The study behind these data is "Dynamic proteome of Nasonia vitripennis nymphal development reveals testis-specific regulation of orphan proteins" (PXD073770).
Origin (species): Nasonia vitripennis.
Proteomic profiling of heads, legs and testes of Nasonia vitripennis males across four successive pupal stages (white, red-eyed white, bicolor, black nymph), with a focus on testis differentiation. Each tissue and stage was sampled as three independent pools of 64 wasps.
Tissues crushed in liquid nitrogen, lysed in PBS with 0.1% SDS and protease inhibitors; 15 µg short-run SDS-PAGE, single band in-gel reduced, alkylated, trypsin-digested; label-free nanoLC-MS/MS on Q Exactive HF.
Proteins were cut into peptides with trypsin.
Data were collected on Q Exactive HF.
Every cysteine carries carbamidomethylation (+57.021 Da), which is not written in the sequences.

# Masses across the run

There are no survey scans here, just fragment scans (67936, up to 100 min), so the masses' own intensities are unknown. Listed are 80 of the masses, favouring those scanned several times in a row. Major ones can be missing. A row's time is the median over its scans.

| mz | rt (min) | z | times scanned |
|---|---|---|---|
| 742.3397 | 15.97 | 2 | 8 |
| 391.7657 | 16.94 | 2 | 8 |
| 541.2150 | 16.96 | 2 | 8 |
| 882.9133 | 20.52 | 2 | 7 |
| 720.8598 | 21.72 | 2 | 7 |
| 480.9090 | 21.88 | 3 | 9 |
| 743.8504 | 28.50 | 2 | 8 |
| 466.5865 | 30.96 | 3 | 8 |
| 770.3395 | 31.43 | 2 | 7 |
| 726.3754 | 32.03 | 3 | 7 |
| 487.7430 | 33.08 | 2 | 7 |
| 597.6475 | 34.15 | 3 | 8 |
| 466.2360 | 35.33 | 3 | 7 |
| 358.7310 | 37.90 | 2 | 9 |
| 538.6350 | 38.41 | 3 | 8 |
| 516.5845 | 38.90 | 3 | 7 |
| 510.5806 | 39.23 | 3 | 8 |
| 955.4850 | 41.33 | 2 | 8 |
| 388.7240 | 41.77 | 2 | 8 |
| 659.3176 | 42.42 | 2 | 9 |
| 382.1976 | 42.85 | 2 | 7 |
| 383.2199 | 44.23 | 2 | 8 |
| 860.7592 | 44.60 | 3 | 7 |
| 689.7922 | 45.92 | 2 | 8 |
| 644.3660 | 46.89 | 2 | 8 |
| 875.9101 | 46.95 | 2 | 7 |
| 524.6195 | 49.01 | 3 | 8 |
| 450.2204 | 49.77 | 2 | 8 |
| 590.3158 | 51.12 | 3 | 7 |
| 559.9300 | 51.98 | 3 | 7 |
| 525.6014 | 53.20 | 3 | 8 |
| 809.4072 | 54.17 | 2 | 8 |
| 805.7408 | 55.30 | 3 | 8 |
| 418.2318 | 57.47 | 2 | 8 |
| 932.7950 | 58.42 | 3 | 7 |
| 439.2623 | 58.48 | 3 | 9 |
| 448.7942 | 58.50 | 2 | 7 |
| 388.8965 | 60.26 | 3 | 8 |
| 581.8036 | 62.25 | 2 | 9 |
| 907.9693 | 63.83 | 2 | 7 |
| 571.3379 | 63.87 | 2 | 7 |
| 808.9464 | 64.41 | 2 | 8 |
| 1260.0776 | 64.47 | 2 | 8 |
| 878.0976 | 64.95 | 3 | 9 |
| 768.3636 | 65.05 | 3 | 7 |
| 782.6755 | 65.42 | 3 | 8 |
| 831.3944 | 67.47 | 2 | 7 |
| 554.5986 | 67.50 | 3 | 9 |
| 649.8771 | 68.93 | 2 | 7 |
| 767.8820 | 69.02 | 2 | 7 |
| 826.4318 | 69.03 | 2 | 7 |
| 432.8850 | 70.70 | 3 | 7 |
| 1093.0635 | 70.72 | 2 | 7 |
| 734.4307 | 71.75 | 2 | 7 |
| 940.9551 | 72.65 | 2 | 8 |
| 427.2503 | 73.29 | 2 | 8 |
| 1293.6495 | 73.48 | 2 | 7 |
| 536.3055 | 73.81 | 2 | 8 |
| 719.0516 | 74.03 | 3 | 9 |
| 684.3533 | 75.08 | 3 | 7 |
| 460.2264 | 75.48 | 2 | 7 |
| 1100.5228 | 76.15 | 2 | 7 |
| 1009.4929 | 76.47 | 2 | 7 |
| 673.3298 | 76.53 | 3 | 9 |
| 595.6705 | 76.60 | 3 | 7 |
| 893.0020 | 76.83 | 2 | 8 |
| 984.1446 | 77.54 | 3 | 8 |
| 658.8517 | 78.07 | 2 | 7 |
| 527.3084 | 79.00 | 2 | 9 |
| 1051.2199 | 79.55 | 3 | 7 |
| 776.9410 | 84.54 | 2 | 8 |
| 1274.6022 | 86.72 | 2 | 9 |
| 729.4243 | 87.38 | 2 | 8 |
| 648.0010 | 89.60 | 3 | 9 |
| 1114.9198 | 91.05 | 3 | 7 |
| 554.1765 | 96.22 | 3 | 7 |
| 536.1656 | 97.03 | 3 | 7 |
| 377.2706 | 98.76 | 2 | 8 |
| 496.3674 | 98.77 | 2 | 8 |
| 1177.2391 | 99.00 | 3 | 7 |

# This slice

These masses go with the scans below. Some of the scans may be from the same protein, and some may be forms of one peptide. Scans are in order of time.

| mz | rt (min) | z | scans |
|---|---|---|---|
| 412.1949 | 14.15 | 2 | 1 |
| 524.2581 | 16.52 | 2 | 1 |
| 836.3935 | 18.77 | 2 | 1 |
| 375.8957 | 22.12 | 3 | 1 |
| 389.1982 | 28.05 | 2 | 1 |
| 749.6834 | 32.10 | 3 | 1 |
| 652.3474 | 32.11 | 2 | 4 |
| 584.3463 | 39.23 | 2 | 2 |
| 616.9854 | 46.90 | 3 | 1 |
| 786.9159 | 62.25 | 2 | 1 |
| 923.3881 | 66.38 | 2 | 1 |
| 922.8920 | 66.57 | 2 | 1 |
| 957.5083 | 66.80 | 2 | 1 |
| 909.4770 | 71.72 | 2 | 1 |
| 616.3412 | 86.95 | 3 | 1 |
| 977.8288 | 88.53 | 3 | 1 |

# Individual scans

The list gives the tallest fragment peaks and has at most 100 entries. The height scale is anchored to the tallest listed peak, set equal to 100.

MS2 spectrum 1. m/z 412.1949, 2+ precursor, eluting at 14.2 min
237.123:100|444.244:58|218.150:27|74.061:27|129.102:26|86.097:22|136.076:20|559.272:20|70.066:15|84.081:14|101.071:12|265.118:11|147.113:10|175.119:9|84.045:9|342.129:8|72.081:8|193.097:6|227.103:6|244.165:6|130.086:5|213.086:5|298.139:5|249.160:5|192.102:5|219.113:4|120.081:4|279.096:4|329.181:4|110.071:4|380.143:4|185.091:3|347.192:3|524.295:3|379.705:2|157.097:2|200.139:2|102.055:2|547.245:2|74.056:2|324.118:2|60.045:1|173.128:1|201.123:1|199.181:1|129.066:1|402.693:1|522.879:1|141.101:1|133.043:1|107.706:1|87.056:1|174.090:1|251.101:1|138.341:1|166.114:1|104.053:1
Labelled peaks:
* 147.113 = y1+
* 218.150 = y2+
* 347.192 = y3+
* 444.244 = y4+
* 559.272 = y5+
* 265.118 = b2+
* 380.143 = b3+
* 129.102 = y1-H2O+
* 130.086 = y1-NH3+
* 200.139 = y2-H2O+
* 201.123 = y2-NH3+
* 329.181 = y3-H2O+
* 74.061 = a1+
* 237.123 = a2+
* 185.091 = internal DP-CO
* 213.086 = internal DP
* 227.103 = internal PE
* 251.101 = internal YD-CO
* 279.096 = internal YD
* 298.139 = internal PEA
* 324.118 = internal DPE-H2O
* 342.129 = internal DPE
* 70.066 = imm. P
* 84.045 = imm. E-H2O
* 84.081 = imm. K-NH3
* 102.055 = imm. E
* 136.076 = imm. Y
Candidates, best first:
1) TYDPEAK	very high, 99%
Protein: Mitochondrial cytochrome c oxidase subunit VIc/VIIs domain-containing protein (A0A7M7Q6D6)

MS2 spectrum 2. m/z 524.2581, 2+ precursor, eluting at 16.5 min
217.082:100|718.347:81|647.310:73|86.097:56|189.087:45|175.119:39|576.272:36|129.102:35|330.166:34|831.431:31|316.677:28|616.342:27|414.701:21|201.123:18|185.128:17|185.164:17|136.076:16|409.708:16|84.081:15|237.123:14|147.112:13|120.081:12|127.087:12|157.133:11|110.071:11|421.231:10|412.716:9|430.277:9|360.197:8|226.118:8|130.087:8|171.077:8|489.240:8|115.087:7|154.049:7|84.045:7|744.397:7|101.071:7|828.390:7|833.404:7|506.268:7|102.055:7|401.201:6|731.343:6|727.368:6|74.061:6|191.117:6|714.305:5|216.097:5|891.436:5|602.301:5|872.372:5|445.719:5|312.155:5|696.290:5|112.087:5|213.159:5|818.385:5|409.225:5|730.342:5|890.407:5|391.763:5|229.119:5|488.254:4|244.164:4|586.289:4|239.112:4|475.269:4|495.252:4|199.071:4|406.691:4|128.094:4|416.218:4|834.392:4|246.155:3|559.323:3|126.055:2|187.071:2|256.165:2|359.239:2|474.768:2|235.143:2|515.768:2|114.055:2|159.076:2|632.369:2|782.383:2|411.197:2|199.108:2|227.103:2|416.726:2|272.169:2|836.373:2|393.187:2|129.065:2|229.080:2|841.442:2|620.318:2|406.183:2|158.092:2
Labelled peaks:
* 175.119 = y1+
* 246.155 = y2+
* 360.197 = y3+
* 489.240 = y4+
* 576.272 = y5+
* 647.310 = y6+
* 718.347 = y7+
* 831.431 = y8+
* 416.218 = y8++
* 217.082 = b2+
* 330.166 = b3+
* 401.201 = b4+
* 158.092 = y1-NH3+
* 199.071 = b2-H2O+
* 312.155 = b3-H2O+
* 189.087 = a2+
* 157.133 = internal LA-CO
* 159.076 = internal AS
* 185.128 = internal LA
* 256.165 = internal LAA
* 84.045 = imm. E-H2O
* 86.097 = imm. L/I
* 102.055 = imm. E
* 112.087 = imm. R-NH3
Candidates, best first:
1) SELAASENAR	very high, 99%
Protein: Transport and Golgi organization protein 1 (A0A7M7Q286)
Probably mixed in: FAPENQANR/2 at m/z 523.75, with y4+ 488.254, y5+ 602.301, y6+ 731.343, y7+ 828.390

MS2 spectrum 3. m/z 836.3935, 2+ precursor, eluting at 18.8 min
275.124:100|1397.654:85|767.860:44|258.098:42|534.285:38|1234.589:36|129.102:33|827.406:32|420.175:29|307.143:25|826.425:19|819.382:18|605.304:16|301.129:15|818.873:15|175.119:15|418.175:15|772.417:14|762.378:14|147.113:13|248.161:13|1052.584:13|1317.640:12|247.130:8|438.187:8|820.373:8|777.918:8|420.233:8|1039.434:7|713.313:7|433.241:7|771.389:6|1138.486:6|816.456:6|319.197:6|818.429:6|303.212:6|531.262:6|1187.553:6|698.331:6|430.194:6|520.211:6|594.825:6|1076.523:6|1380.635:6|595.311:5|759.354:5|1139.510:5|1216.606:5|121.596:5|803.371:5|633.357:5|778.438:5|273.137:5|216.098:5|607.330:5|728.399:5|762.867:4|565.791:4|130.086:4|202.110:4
Labelled peaks:
* 147.113 = y1+
* 248.161 = y2+
* 319.197 = y3+
* 433.241 = y4+
* 534.285 = y5+
* 633.357 = y6+
* 818.429 = y8+
* 1076.523 = y10+
* 1234.589 = y12+
* 1397.654 = y13+
* 767.860 = y14++
* 275.124 = b2+
* 438.187 = b3+
* 1039.434 = b9+
* 520.211 = b9++
* 1138.486 = b10+
* 129.102 = y1-H2O+
* 130.086 = y1-NH3+
* 1380.635 = y13-NH3+
* 759.354 = y14-NH3++
* 420.175 = b3-H2O+
* 247.130 = a2+
* 216.098 = internal TN
* 273.137 = internal HY-CO
* 301.129 = internal HY
Candidates, best first:
1) HHYSAEENAVTNATK	very high, 99%
Protein: Transport and Golgi organization protein 1 (A0A7M7Q286)

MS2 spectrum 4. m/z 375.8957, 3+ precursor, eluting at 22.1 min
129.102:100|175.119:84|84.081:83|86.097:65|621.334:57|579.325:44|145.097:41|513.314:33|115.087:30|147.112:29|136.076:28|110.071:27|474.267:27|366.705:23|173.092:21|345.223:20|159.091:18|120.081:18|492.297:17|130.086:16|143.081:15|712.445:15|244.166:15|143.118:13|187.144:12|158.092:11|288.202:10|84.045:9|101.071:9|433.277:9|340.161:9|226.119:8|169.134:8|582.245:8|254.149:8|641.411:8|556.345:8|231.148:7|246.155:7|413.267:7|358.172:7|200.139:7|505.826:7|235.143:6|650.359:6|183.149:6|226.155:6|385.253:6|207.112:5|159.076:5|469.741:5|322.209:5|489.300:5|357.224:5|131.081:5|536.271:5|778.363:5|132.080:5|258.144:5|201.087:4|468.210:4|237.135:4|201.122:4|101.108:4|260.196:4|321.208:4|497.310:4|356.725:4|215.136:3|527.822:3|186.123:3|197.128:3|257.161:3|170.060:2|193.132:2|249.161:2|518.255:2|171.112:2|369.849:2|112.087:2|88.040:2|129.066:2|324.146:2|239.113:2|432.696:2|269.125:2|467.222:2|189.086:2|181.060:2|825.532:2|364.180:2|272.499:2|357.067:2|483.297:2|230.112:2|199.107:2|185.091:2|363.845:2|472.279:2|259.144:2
Labelled peaks:
* 175.119 = y1+
* 288.202 = y2+
* 513.314 = y4+
* 257.161 = y4++
* 641.411 = y5+
* 321.208 = y5++
* 712.445 = y6+
* 356.725 = y6++
* 825.532 = y7+
* 413.267 = y7++
* 527.822 = y10++
* 143.081 = b2+
* 158.092 = y1-NH3+
* 483.297 = y9-H2O++
* 115.087 = a2+
* 230.112 = internal AGT
* 84.045 = imm. Q-NH3
* 84.081 = imm. K-NH3
* 86.097 = imm. L/I
* 101.071 = imm. Q
* 101.108 = imm. K
* 112.087 = imm. R-NH3
Candidates, best first:
1) AAGTIAKPQLR	very high, 99%
Protein: Mitochondrial cytochrome c oxidase subunit VIc/VIIs domain-containing protein (A0A7M7Q6D6)

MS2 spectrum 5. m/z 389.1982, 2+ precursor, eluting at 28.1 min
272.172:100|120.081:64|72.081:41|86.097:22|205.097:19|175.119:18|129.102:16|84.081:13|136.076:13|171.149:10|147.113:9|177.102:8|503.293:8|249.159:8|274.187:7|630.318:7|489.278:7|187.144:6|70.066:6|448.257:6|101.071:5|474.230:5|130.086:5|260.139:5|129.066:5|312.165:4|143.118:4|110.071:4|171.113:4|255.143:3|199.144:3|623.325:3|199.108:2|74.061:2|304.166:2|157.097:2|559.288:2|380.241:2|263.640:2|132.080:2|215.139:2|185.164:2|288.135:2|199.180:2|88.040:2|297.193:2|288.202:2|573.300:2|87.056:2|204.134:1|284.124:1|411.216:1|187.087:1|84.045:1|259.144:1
Labelled peaks:
* 175.119 = y1+
* 272.172 = y2+
* 474.230 = y4+
* 573.300 = y5+
* 630.318 = y6+
* 205.097 = b2+
* 304.166 = b3+
* 255.143 = y2-NH3+
* 187.087 = b2-H2O+
* 177.102 = a2+
* 129.102 = internal GV-CO
* 157.097 = internal GV
* 70.066 = imm. P
* 72.081 = imm. V
* 88.040 = imm. D
* 120.081 = imm. F
Candidates, best first:
1) FGVSDPR	very high, 99%
Protein: Mitochondrial cytochrome c oxidase subunit VIc/VIIs domain-containing protein (A0A7M7Q6D6)

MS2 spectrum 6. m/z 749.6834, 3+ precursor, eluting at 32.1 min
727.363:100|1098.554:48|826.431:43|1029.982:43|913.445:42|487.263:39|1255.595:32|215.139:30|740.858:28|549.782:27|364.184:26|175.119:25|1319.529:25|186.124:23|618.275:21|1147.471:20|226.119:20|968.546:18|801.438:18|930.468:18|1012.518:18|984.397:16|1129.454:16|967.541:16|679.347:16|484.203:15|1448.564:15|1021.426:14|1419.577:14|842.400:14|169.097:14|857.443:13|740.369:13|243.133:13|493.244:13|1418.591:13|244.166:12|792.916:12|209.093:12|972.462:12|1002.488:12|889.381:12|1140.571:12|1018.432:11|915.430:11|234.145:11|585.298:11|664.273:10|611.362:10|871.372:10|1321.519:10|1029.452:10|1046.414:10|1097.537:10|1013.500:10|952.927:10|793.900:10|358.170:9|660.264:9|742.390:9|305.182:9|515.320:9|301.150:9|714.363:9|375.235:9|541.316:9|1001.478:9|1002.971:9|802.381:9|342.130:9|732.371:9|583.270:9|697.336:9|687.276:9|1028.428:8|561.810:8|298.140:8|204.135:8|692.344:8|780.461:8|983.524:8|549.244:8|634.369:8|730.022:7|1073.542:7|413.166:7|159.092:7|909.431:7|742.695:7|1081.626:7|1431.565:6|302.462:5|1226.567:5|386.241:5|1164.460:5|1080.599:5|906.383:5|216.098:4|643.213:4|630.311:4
Labelled peaks:
* 244.166 = y2+
* 386.241 = y4+
* 630.311 = y6+
* 727.363 = y7+
* 364.184 = y7++
* 826.431 = y8+
* 1097.537 = y11+
* 618.275 = b6+
* 358.170 = b7++
* 889.381 = b9+
* 1018.432 = b10+
* 1147.471 = b11+
* 1319.529 = b13+
* 660.264 = b13++
* 1418.591 = b14+
* 298.140 = b3-NH3+
* 871.372 = b9-H2O+
* 1129.454 = b11-H2O+
* 342.130 = internal PED
* 413.166 = internal PEDA
* 484.203 = internal PEDAA
Candidates, best first:
1) KADESSPSSEEDGVVPEDAAPK selected as M+3	very high, 99%
Protein: Transport and Golgi organization protein 1 (A0A7M7Q286)

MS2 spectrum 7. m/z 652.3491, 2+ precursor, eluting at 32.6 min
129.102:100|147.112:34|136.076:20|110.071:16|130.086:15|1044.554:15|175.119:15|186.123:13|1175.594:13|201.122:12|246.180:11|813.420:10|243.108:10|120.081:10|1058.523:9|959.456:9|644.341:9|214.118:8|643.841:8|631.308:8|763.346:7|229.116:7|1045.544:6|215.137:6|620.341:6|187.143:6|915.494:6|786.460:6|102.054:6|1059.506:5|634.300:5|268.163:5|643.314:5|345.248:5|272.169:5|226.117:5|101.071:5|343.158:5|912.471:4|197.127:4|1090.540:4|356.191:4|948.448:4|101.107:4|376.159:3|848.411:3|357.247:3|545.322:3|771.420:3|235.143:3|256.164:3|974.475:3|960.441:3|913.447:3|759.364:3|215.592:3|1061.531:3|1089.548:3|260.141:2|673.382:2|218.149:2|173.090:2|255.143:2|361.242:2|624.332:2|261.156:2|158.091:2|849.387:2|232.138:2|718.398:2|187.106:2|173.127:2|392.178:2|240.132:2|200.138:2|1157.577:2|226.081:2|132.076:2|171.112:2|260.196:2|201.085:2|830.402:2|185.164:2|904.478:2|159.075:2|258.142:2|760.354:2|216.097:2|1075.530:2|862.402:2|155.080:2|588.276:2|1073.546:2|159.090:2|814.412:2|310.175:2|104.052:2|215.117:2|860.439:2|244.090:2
Labelled peaks:
* 147.112 = y1+
* 246.180 = y2+
* 345.248 = y3+
* 545.322 = y5+
* 673.382 = y6+
* 786.460 = y7+
* 915.494 = y8+
* 1044.554 = y9+
* 1175.594 = y10+
* 260.141 = b2+
* 631.308 = b5+
* 759.364 = b6+
* 830.402 = b7+
* 959.456 = b8+
* 1058.523 = b9+
* 1157.577 = b10+
* 129.102 = y1-H2O+
* 130.086 = y1-NH3+
* 101.107 = a1+
* 643.841 = precursor-NH3++
* 101.071 = imm. Q
* 102.054 = imm. E
* 104.052 = imm. M
* 644.341 = precursor-NH3++ iso1
Candidates, best first:
1) KMEELQAEVVK	very high, 99%
Protein: Transport and Golgi organization protein 1 (A0A7M7Q286)

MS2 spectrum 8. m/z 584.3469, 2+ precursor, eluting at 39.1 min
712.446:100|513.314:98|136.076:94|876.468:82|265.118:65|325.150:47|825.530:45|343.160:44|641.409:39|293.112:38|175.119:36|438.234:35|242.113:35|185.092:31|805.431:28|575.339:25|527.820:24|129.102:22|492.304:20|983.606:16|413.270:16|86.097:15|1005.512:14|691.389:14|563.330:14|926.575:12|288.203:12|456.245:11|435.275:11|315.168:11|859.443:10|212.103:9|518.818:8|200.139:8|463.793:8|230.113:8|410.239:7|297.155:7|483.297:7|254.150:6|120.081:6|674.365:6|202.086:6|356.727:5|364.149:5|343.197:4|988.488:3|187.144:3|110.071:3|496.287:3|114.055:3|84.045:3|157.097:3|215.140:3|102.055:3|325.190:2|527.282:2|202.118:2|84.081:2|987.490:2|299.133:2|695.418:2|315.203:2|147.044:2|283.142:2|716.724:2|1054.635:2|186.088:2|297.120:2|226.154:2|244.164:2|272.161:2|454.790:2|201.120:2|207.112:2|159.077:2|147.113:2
Compared with scan 4, the neutral mass is about 42.01 Da heavier. Recurring here: that scan's y2+, y4+, y5+, y6+, y6++, y7+, y7++ and y10++. Shifted by that mass: that scan's b2+ to 185.092.
Labelled peaks:
* 175.119 = y1+
* 288.203 = y2+
* 513.314 = y4+
* 641.409 = y5+
* 712.446 = y6+
* 356.727 = y6++
* 825.530 = y7+
* 413.270 = y7++
* 926.575 = y8+
* 463.793 = y8++
* 983.606 = y9+
* 492.304 = y9++
* 1054.635 = y10+
* 527.820 = y10++
* 114.055 = b1+
* 185.092 = b2+
* 242.113 = b3+
* 343.160 = b4+
* 456.245 = b5+
* 527.282 = b6+
* 496.287 = y4-NH3+
* 695.418 = y6-NH3+
* 454.790 = y8-H2O++
* 483.297 = y9-H2O++
* 518.818 = y10-H2O++
* 325.150 = b4-H2O+
* 438.234 = b5-H2O+
* 157.097 = a2+
* 315.168 = a4+
* 575.339 = precursor-H2O++
* 159.077 = internal GT
* 187.144 = internal TI-CO
* 200.139 = internal AK
* 212.103 = internal AGT-H2O
* 215.140 = internal TI
* 226.154 = internal KP
* 230.113 = internal AGT
* 254.150 = internal GTI-H2O
* 272.161 = internal GTI
* 343.197 = internal AGTI
* 84.045 = imm. Q-NH3
* 84.081 = imm. K-NH3
* 86.097 = imm. L/I
Candidates, best first:
1) (+42.01)-AAGTIAKPQLR	very high, 99%
Protein: Mitochondrial cytochrome c oxidase subunit VIc/VIIs domain-containing protein (A0A7M7Q6D6)

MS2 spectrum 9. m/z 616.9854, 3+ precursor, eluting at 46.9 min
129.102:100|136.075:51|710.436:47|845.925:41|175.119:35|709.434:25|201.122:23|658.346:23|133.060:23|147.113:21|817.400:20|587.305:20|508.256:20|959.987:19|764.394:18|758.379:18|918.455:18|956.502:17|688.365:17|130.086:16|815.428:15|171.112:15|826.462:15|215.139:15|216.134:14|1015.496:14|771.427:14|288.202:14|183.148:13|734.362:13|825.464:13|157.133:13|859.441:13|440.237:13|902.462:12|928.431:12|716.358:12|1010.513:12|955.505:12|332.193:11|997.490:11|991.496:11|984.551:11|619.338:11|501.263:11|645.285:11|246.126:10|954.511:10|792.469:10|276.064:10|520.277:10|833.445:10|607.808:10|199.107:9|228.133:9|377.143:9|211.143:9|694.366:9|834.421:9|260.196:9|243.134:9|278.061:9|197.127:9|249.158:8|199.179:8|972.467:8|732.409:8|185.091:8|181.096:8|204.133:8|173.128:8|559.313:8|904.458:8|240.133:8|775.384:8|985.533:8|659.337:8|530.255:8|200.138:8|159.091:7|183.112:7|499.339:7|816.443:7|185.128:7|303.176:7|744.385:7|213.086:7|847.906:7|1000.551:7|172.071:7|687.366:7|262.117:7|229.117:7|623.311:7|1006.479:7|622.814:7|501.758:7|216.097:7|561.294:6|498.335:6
Labelled peaks:
* 147.113 = y1+
* 204.133 = y2+
* 332.193 = y4+
* 559.313 = y6+
* 688.365 = y7+
* 817.400 = y8+
* 918.455 = y9+
* 1015.496 = y10+
* 508.256 = y10++
* 734.362 = b6+
* 833.445 = b7+
* 129.102 = y1-H2O+
* 130.086 = y1-NH3+
* 997.490 = y10-H2O+
* 716.358 = b6-H2O+
* 815.428 = b7-H2O+
* 136.075 = imm. Y
Candidates, best first:
1) EALKYEVPTEENIGAGK selected as M+1	very high, 99%
Protein: Transport and Golgi organization protein 1 (A0A7M7Q286)

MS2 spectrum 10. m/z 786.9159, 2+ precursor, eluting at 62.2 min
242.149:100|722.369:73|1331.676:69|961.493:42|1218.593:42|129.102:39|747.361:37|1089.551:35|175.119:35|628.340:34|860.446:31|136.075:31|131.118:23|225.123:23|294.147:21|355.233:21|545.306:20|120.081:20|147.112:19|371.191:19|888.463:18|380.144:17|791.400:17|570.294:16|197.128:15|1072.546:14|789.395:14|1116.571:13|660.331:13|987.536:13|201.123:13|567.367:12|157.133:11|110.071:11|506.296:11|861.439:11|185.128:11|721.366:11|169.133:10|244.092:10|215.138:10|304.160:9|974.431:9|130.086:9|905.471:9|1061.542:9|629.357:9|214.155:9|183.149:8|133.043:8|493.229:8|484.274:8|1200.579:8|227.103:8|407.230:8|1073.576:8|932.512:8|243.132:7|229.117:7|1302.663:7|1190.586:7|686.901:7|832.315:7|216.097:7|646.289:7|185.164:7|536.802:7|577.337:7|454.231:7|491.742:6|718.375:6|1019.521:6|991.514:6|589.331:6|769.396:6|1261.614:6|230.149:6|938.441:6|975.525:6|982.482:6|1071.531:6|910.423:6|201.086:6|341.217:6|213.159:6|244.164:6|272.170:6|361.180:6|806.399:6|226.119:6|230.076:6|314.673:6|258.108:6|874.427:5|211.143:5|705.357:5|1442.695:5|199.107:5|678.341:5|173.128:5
Labelled peaks:
* 175.119 = y1+
* 304.160 = y2+
* 545.306 = y4+
* 660.331 = y5+
* 747.361 = y6+
* 860.446 = y7+
* 961.493 = y8+
* 1089.551 = y9+
* 1218.593 = y10+
* 1331.676 = y11+
* 242.149 = b2+
* 355.233 = b3+
* 484.274 = b4+
* 1071.531 = y9-H2O+
* 1200.579 = y10-H2O+
* 721.366 = y12-H2O++
* 225.123 = b2-NH3+
* 214.155 = a2+
* 371.191 = internal QLE
Candidates, best first:
1) IQLEQTLSDQIER	very high, 99%
Protein: Transport and Golgi organization protein 1 (A0A7M7Q286)

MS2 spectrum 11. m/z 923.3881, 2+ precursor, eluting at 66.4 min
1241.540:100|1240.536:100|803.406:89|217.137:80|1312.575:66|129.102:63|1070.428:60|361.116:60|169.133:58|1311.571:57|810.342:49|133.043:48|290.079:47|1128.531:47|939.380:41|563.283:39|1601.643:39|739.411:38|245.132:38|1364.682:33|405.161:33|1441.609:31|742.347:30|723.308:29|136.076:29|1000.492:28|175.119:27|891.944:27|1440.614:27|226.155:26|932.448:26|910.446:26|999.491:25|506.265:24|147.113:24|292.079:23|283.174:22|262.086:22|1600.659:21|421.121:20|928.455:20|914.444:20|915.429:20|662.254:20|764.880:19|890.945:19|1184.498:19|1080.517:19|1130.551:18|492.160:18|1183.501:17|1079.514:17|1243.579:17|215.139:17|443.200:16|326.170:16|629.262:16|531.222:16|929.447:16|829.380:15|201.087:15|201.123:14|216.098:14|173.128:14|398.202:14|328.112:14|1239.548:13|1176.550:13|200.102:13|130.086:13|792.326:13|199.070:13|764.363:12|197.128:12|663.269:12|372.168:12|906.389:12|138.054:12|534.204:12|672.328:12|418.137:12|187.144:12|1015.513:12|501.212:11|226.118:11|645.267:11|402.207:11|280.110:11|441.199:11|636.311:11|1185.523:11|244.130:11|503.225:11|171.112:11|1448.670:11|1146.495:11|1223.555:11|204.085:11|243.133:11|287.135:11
Labelled peaks:
* 506.265 = y4+
* 563.283 = y5+
* 723.308 = y6+
* 810.342 = y7+
* 939.380 = y8+
* 1070.428 = y9+
* 1183.501 = y10+
* 1240.536 = y11+
* 1311.571 = y12+
* 1440.614 = y13+
* 1600.659 = y14+
* 245.132 = b2+
* 405.161 = b3+
* 534.204 = b4+
* 662.254 = b6+
* 906.389 = b8+
* 792.326 = y7-H2O+
* 217.137 = a2+
* 283.174 = internal GPK
* 361.116 = internal CEA
* 398.202 = internal GPKD
* 418.137 = internal CEAG
* 421.121 = internal MCE
* 492.160 = internal MCEA
* 133.043 = imm. C(cam)
* 1184.498 = y10+ iso1
* 1241.540 = y11+ iso1
* 1312.575 = y12+ iso1
* 1441.609 = y13+ iso1
Candidates, best first:
1) IMCEAGLMESCGPKDF selected as M+1	very high, 99%
Protein: Mitochondrial cytochrome c oxidase subunit VIc/VIIs domain-containing protein (A0A7M7Q6D6)

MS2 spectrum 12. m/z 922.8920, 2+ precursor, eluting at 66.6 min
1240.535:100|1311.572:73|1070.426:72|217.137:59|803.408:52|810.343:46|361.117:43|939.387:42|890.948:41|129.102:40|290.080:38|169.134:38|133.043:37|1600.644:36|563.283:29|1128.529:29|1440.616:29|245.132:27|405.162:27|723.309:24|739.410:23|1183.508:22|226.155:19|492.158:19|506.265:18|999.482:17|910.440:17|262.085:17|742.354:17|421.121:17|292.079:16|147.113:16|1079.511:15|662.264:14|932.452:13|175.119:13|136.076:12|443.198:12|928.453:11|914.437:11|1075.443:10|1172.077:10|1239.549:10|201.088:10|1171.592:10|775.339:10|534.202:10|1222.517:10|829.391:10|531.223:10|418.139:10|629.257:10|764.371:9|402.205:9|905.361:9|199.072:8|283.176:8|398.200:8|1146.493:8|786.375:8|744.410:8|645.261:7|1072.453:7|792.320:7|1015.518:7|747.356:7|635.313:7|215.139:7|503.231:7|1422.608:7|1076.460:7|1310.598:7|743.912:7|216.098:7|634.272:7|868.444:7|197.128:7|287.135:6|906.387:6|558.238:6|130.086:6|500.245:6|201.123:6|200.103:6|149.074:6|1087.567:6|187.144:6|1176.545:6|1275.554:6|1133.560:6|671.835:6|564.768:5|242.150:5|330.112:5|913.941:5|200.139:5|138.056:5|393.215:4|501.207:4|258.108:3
Labelled peaks:
* 506.265 = y4+
* 563.283 = y5+
* 723.309 = y6+
* 810.343 = y7+
* 939.387 = y8+
* 1070.426 = y9+
* 1183.508 = y10+
* 1240.535 = y11+
* 1311.572 = y12+
* 1440.616 = y13+
* 1600.644 = y14+
* 245.132 = b2+
* 405.162 = b3+
* 534.202 = b4+
* 662.264 = b6+
* 775.339 = b7+
* 906.387 = b8+
* 1222.517 = y11-H2O+
* 1422.608 = y13-H2O+
* 217.137 = a2+
* 634.272 = a6+
* 747.356 = a7+
* 201.088 = internal EA
* 226.155 = internal PK
* 242.150 = internal AGL
* 258.108 = internal EAG
* 262.085 = internal CE-CO
* 283.176 = internal GPK
* 290.080 = internal CE
* 292.079 = internal MC
* 361.117 = internal CEA
* 398.200 = internal GPKD
* 418.139 = internal CEAG
* 421.121 = internal MCE
* 492.158 = internal MCEA
* 133.043 = imm. C(cam)
Candidates, best first:
1) IMCEAGLMESCGPKDF	very high, 99%
Protein: Mitochondrial cytochrome c oxidase subunit VIc/VIIs domain-containing protein (A0A7M7Q6D6)
Probably mixed in: AYHEQLSVAEITNACFEPANQM(+15.99)VK/3 at m/z 922.77, with y1+ 147.113, y3+ 393.215, b4+ 501.207, y5+ 635.313, b6+ 742.354, y7+ 803.408, b8+ 928.453, y8+ 932.452, y9+ 1079.511, b10+ 1128.529, y10+ 1239.549

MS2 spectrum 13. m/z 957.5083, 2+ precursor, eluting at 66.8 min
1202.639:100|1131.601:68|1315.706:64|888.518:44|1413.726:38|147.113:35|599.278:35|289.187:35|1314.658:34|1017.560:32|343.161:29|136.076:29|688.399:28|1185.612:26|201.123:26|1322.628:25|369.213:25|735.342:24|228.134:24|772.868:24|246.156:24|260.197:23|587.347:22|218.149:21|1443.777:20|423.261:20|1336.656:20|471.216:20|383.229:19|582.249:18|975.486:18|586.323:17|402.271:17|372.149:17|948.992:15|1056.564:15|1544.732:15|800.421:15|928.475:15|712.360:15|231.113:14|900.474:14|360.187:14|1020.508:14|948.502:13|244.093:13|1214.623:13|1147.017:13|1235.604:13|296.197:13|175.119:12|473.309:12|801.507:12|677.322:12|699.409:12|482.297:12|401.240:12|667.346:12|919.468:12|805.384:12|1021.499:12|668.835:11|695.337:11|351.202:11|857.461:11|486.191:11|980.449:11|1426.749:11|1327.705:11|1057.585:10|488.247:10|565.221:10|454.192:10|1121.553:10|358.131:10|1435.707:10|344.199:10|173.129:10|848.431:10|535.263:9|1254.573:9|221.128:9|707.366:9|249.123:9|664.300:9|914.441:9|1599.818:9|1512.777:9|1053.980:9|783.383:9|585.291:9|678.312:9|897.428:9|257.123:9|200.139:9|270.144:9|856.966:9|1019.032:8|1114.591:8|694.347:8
Labelled peaks:
* 147.113 = y1+
* 218.149 = y2+
* 289.187 = y3+
* 402.271 = y4+
* 473.309 = y5+
* 587.347 = y6+
* 688.399 = y7+
* 888.518 = y9+
* 1017.560 = y10+
* 1131.601 = y11+
* 1202.639 = y12+
* 1315.706 = y13+
* 1443.777 = y14+
* 228.134 = b2+
* 343.161 = b3+
* 471.216 = b4+
* 599.278 = b5+
* 712.360 = b6+
* 201.123 = y2-NH3+
* 1185.612 = y12-NH3+
* 1426.749 = y14-NH3+
* 454.192 = b4-NH3+
* 582.249 = b5-NH3+
* 694.347 = b6-H2O+
* 695.337 = b6-NH3+
* 200.139 = a2+
* 948.502 = precursor-H2O++
* 948.992 = precursor-NH3++
* 244.093 = internal DQ
* 257.123 = internal QQ
* 372.149 = internal DQQ
* 486.191 = internal NDQQ
Candidates, best first:
1) LNDQQLANESLTNALAAK	high, 90%
Protein: Transport and Golgi organization protein 1 (A0A7M7Q286)

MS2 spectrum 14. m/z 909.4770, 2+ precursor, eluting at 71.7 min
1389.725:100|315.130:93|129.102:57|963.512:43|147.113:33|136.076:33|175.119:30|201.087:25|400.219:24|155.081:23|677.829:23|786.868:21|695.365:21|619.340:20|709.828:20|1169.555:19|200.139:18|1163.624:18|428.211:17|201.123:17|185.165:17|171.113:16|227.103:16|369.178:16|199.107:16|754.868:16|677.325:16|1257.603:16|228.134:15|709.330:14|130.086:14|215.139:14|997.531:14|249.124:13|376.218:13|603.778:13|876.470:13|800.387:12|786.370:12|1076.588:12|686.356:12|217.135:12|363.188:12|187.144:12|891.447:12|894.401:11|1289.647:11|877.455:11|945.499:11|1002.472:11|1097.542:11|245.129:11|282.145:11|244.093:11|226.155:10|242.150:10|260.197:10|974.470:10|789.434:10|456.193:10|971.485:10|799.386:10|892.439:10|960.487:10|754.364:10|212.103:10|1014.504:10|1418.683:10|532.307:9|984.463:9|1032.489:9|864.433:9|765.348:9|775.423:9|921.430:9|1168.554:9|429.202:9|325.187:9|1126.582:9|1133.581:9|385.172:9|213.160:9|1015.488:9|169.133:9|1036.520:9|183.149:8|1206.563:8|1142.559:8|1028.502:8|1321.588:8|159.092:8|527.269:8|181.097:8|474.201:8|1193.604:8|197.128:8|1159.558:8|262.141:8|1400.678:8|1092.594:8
Labelled peaks:
* 147.113 = y1+
* 376.218 = y3+
* 532.307 = y5+
* 619.340 = y6+
* 789.434 = y8+
* 876.470 = y9+
* 963.512 = y10+
* 1076.588 = y11+
* 1163.624 = y12+
* 1389.725 = y14+
* 695.365 = y14++
* 201.087 = b2+
* 315.130 = b3+
* 428.211 = b4+
* 1028.502 = b10+
* 129.102 = y1-H2O+
* 130.086 = y1-NH3+
* 945.499 = y10-H2O+
* 686.356 = y14-H2O++
* 864.433 = y17-H2O++
* 400.219 = a4+
* 325.187 = internal NLP
Candidates, best first:
1) AENLPESISSAVSGVTQK selected as M+1	very high, 99%
Protein: Transport and Golgi organization protein 1 (A0A7M7Q286)

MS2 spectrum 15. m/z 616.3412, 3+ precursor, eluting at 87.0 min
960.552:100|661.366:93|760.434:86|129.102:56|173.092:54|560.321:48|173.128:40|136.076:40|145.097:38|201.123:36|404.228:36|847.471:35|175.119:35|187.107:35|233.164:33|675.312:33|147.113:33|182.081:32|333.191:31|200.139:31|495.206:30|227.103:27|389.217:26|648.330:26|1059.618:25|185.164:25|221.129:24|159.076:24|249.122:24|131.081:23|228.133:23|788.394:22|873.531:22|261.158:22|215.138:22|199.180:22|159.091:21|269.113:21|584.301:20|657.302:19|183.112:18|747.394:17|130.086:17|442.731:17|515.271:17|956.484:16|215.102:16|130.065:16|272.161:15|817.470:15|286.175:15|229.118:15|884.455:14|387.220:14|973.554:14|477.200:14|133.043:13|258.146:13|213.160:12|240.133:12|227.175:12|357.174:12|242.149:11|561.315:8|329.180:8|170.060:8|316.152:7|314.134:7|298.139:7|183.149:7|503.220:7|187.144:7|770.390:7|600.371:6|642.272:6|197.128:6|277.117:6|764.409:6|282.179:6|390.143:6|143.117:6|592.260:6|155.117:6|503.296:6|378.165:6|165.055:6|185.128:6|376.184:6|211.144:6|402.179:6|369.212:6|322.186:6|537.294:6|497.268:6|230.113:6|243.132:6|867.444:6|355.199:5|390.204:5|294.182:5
Labelled peaks:
* 147.113 = y1+
* 333.191 = y2+
* 404.228 = y3+
* 503.296 = y4+
* 560.321 = y5+
* 661.366 = y6+
* 760.434 = y7+
* 960.552 = y9+
* 1059.618 = y10+
* 173.092 = b2+
* 286.175 = b3+
* 387.220 = b4+
* 675.312 = b7+
* 788.394 = b8+
* 129.102 = y1-H2O+
* 130.086 = y1-NH3+
* 369.212 = b4-H2O+
* 497.268 = b6-H2O+
* 657.302 = b7-H2O+
* 770.390 = b8-H2O+
* 956.484 = b10-H2O+
* 145.097 = a2+
* 228.133 = internal GVA
* 230.113 = internal TGA
* 240.133 = internal VTG-H2O
* 258.146 = internal VTG
* 272.161 = internal ITG
* 329.180 = internal TGVA
* 390.143 = internal TGAC
* 402.179 = internal GACI
* 133.043 = imm. C(cam)
* 159.091 = imm. W
Candidates, best first:
1) TAITGACIVSIVTGVAWK	very high, 99%
Protein: Mitochondrial cytochrome c oxidase subunit VIc/VIIs domain-containing protein (A0A7M7Q6D6)

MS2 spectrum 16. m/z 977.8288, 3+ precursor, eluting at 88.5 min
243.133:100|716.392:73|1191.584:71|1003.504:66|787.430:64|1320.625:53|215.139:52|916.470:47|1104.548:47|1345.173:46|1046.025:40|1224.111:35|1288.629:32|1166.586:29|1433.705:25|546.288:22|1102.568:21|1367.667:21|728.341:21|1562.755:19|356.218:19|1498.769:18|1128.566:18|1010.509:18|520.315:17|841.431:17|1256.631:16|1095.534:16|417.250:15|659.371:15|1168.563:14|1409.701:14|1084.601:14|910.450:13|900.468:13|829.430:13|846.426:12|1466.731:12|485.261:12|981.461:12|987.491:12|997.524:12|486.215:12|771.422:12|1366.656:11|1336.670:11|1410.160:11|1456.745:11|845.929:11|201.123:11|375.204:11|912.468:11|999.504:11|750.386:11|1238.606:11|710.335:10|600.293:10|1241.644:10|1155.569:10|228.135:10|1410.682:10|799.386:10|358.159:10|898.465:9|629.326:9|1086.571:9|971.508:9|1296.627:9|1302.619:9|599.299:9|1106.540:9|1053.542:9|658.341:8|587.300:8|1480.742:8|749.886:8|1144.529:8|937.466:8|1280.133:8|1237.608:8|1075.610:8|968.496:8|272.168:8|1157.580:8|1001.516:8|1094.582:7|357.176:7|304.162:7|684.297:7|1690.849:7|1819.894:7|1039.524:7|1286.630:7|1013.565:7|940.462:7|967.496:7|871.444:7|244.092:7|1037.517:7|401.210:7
Labelled peaks:
* 304.162 = y2+
* 417.250 = y3+
* 546.288 = y4+
* 659.371 = y5+
* 716.392 = y6+
* 787.430 = y7+
* 916.470 = y8+
* 1003.504 = y9+
* 1104.548 = y10+
* 1191.584 = y11+
* 1320.625 = y12+
* 1433.705 = y13+
* 1562.755 = y14+
* 1690.849 = y15+
* 845.929 = y15++
* 1819.894 = y16+
* 910.450 = y16++
* 1010.509 = y18++
* 1046.025 = y19++
* 1102.568 = y20++
* 1166.586 = y21++
* 1224.111 = y22++
* 1288.629 = y23++
* 1345.173 = y24++
* 1409.701 = y25++
* 243.133 = b2+
* 356.218 = b3+
* 485.261 = b4+
* 600.293 = b5+
* 728.341 = b6+
* 841.431 = b7+
* 912.468 = b8+
* 999.504 = b9+
* 1498.769 = b13+
* 749.886 = b13++
* 898.465 = y8-H2O+
* 1302.619 = y12-H2O+
* 1037.517 = y19-NH3++
* 1336.670 = y24-NH3++
* 710.335 = b6-H2O+
* 1094.582 = b10-H2O+
* 1480.742 = b13-H2O+
* 215.139 = a2+
* 971.508 = a9+
* 201.123 = internal SL
* 244.092 = internal DQ
* 357.176 = internal DQI
* 358.159 = internal LED
* 750.386 = b13++ iso1
* 846.426 = y15++ iso1
Candidates, best first:
1) IELEDQIASLEKELESTSEAGLELER	very high, 99%
Protein: Transport and Golgi organization protein 1 (A0A7M7Q286)

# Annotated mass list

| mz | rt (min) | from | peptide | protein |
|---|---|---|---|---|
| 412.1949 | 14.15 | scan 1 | TYDPEAK | Mitochondrial cytochrome c oxidase subunit VIc/VIIs domain-containing protein (A0A7M7Q6D6) |
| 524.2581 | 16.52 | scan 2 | SELAASENAR | Transport and Golgi organization protein 1 (A0A7M7Q286) |
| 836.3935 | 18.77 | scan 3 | HHYSAEENAVTNATK | Transport and Golgi organization protein 1 (A0A7M7Q286) |
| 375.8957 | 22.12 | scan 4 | AAGTIAKPQLR | Mitochondrial cytochrome c oxidase subunit VIc/VIIs domain-containing protein (A0A7M7Q6D6) |
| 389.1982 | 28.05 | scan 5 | FGVSDPR | Mitochondrial cytochrome c oxidase subunit VIc/VIIs domain-containing protein (A0A7M7Q6D6) |
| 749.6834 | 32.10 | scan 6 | KADESSPSSEEDGVVPEDAAPK selected as M+3 | Transport and Golgi organization protein 1 (A0A7M7Q286) |
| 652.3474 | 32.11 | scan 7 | KMEELQAEVVK | Transport and Golgi organization protein 1 (A0A7M7Q286) |
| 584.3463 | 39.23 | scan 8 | (+42.01)-AAGTIAKPQLR | Mitochondrial cytochrome c oxidase subunit VIc/VIIs domain-containing protein (A0A7M7Q6D6) |
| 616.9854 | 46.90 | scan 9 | EALKYEVPTEENIGAGK selected as M+1 | Transport and Golgi organization protein 1 (A0A7M7Q286) |
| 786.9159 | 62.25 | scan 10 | IQLEQTLSDQIER | Transport and Golgi organization protein 1 (A0A7M7Q286) |
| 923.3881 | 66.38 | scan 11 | IMCEAGLMESCGPKDF selected as M+1 | Mitochondrial cytochrome c oxidase subunit VIc/VIIs domain-containing protein (A0A7M7Q6D6) |
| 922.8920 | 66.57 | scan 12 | IMCEAGLMESCGPKDF | Mitochondrial cytochrome c oxidase subunit VIc/VIIs domain-containing protein (A0A7M7Q6D6) |
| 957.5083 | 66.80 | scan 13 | LNDQQLANESLTNALAAK | Transport and Golgi organization protein 1 (A0A7M7Q286) |
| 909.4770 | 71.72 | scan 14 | AENLPESISSAVSGVTQK selected as M+1 | Transport and Golgi organization protein 1 (A0A7M7Q286) |
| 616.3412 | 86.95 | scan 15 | TAITGACIVSIVTGVAWK | Mitochondrial cytochrome c oxidase subunit VIc/VIIs domain-containing protein (A0A7M7Q6D6) |
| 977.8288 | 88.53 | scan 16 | IELEDQIASLEKELESTSEAGLELER | Transport and Golgi organization protein 1 (A0A7M7Q286) |

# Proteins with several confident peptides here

- Scans 1, 4, 5, 8, 11, 12 and 15: 5 peptides of Mitochondrial cytochrome c oxidase subunit VIc/VIIs domain-containing protein (A0A7M7Q6D6). These scans cover residues 2-12, 21-45, 55-61 and 64-79 of its 79 residues.
- Scans 2, 3, 6, 7, 9, 10, 13, 14 and 16: 9 peptides of Transport and Golgi organization protein 1 (A0A7M7Q286). These scans cover residues 131-165, 288-309, 695-709, 797-832, 859-876, 900-910 and 923-935 of its 1383 residues.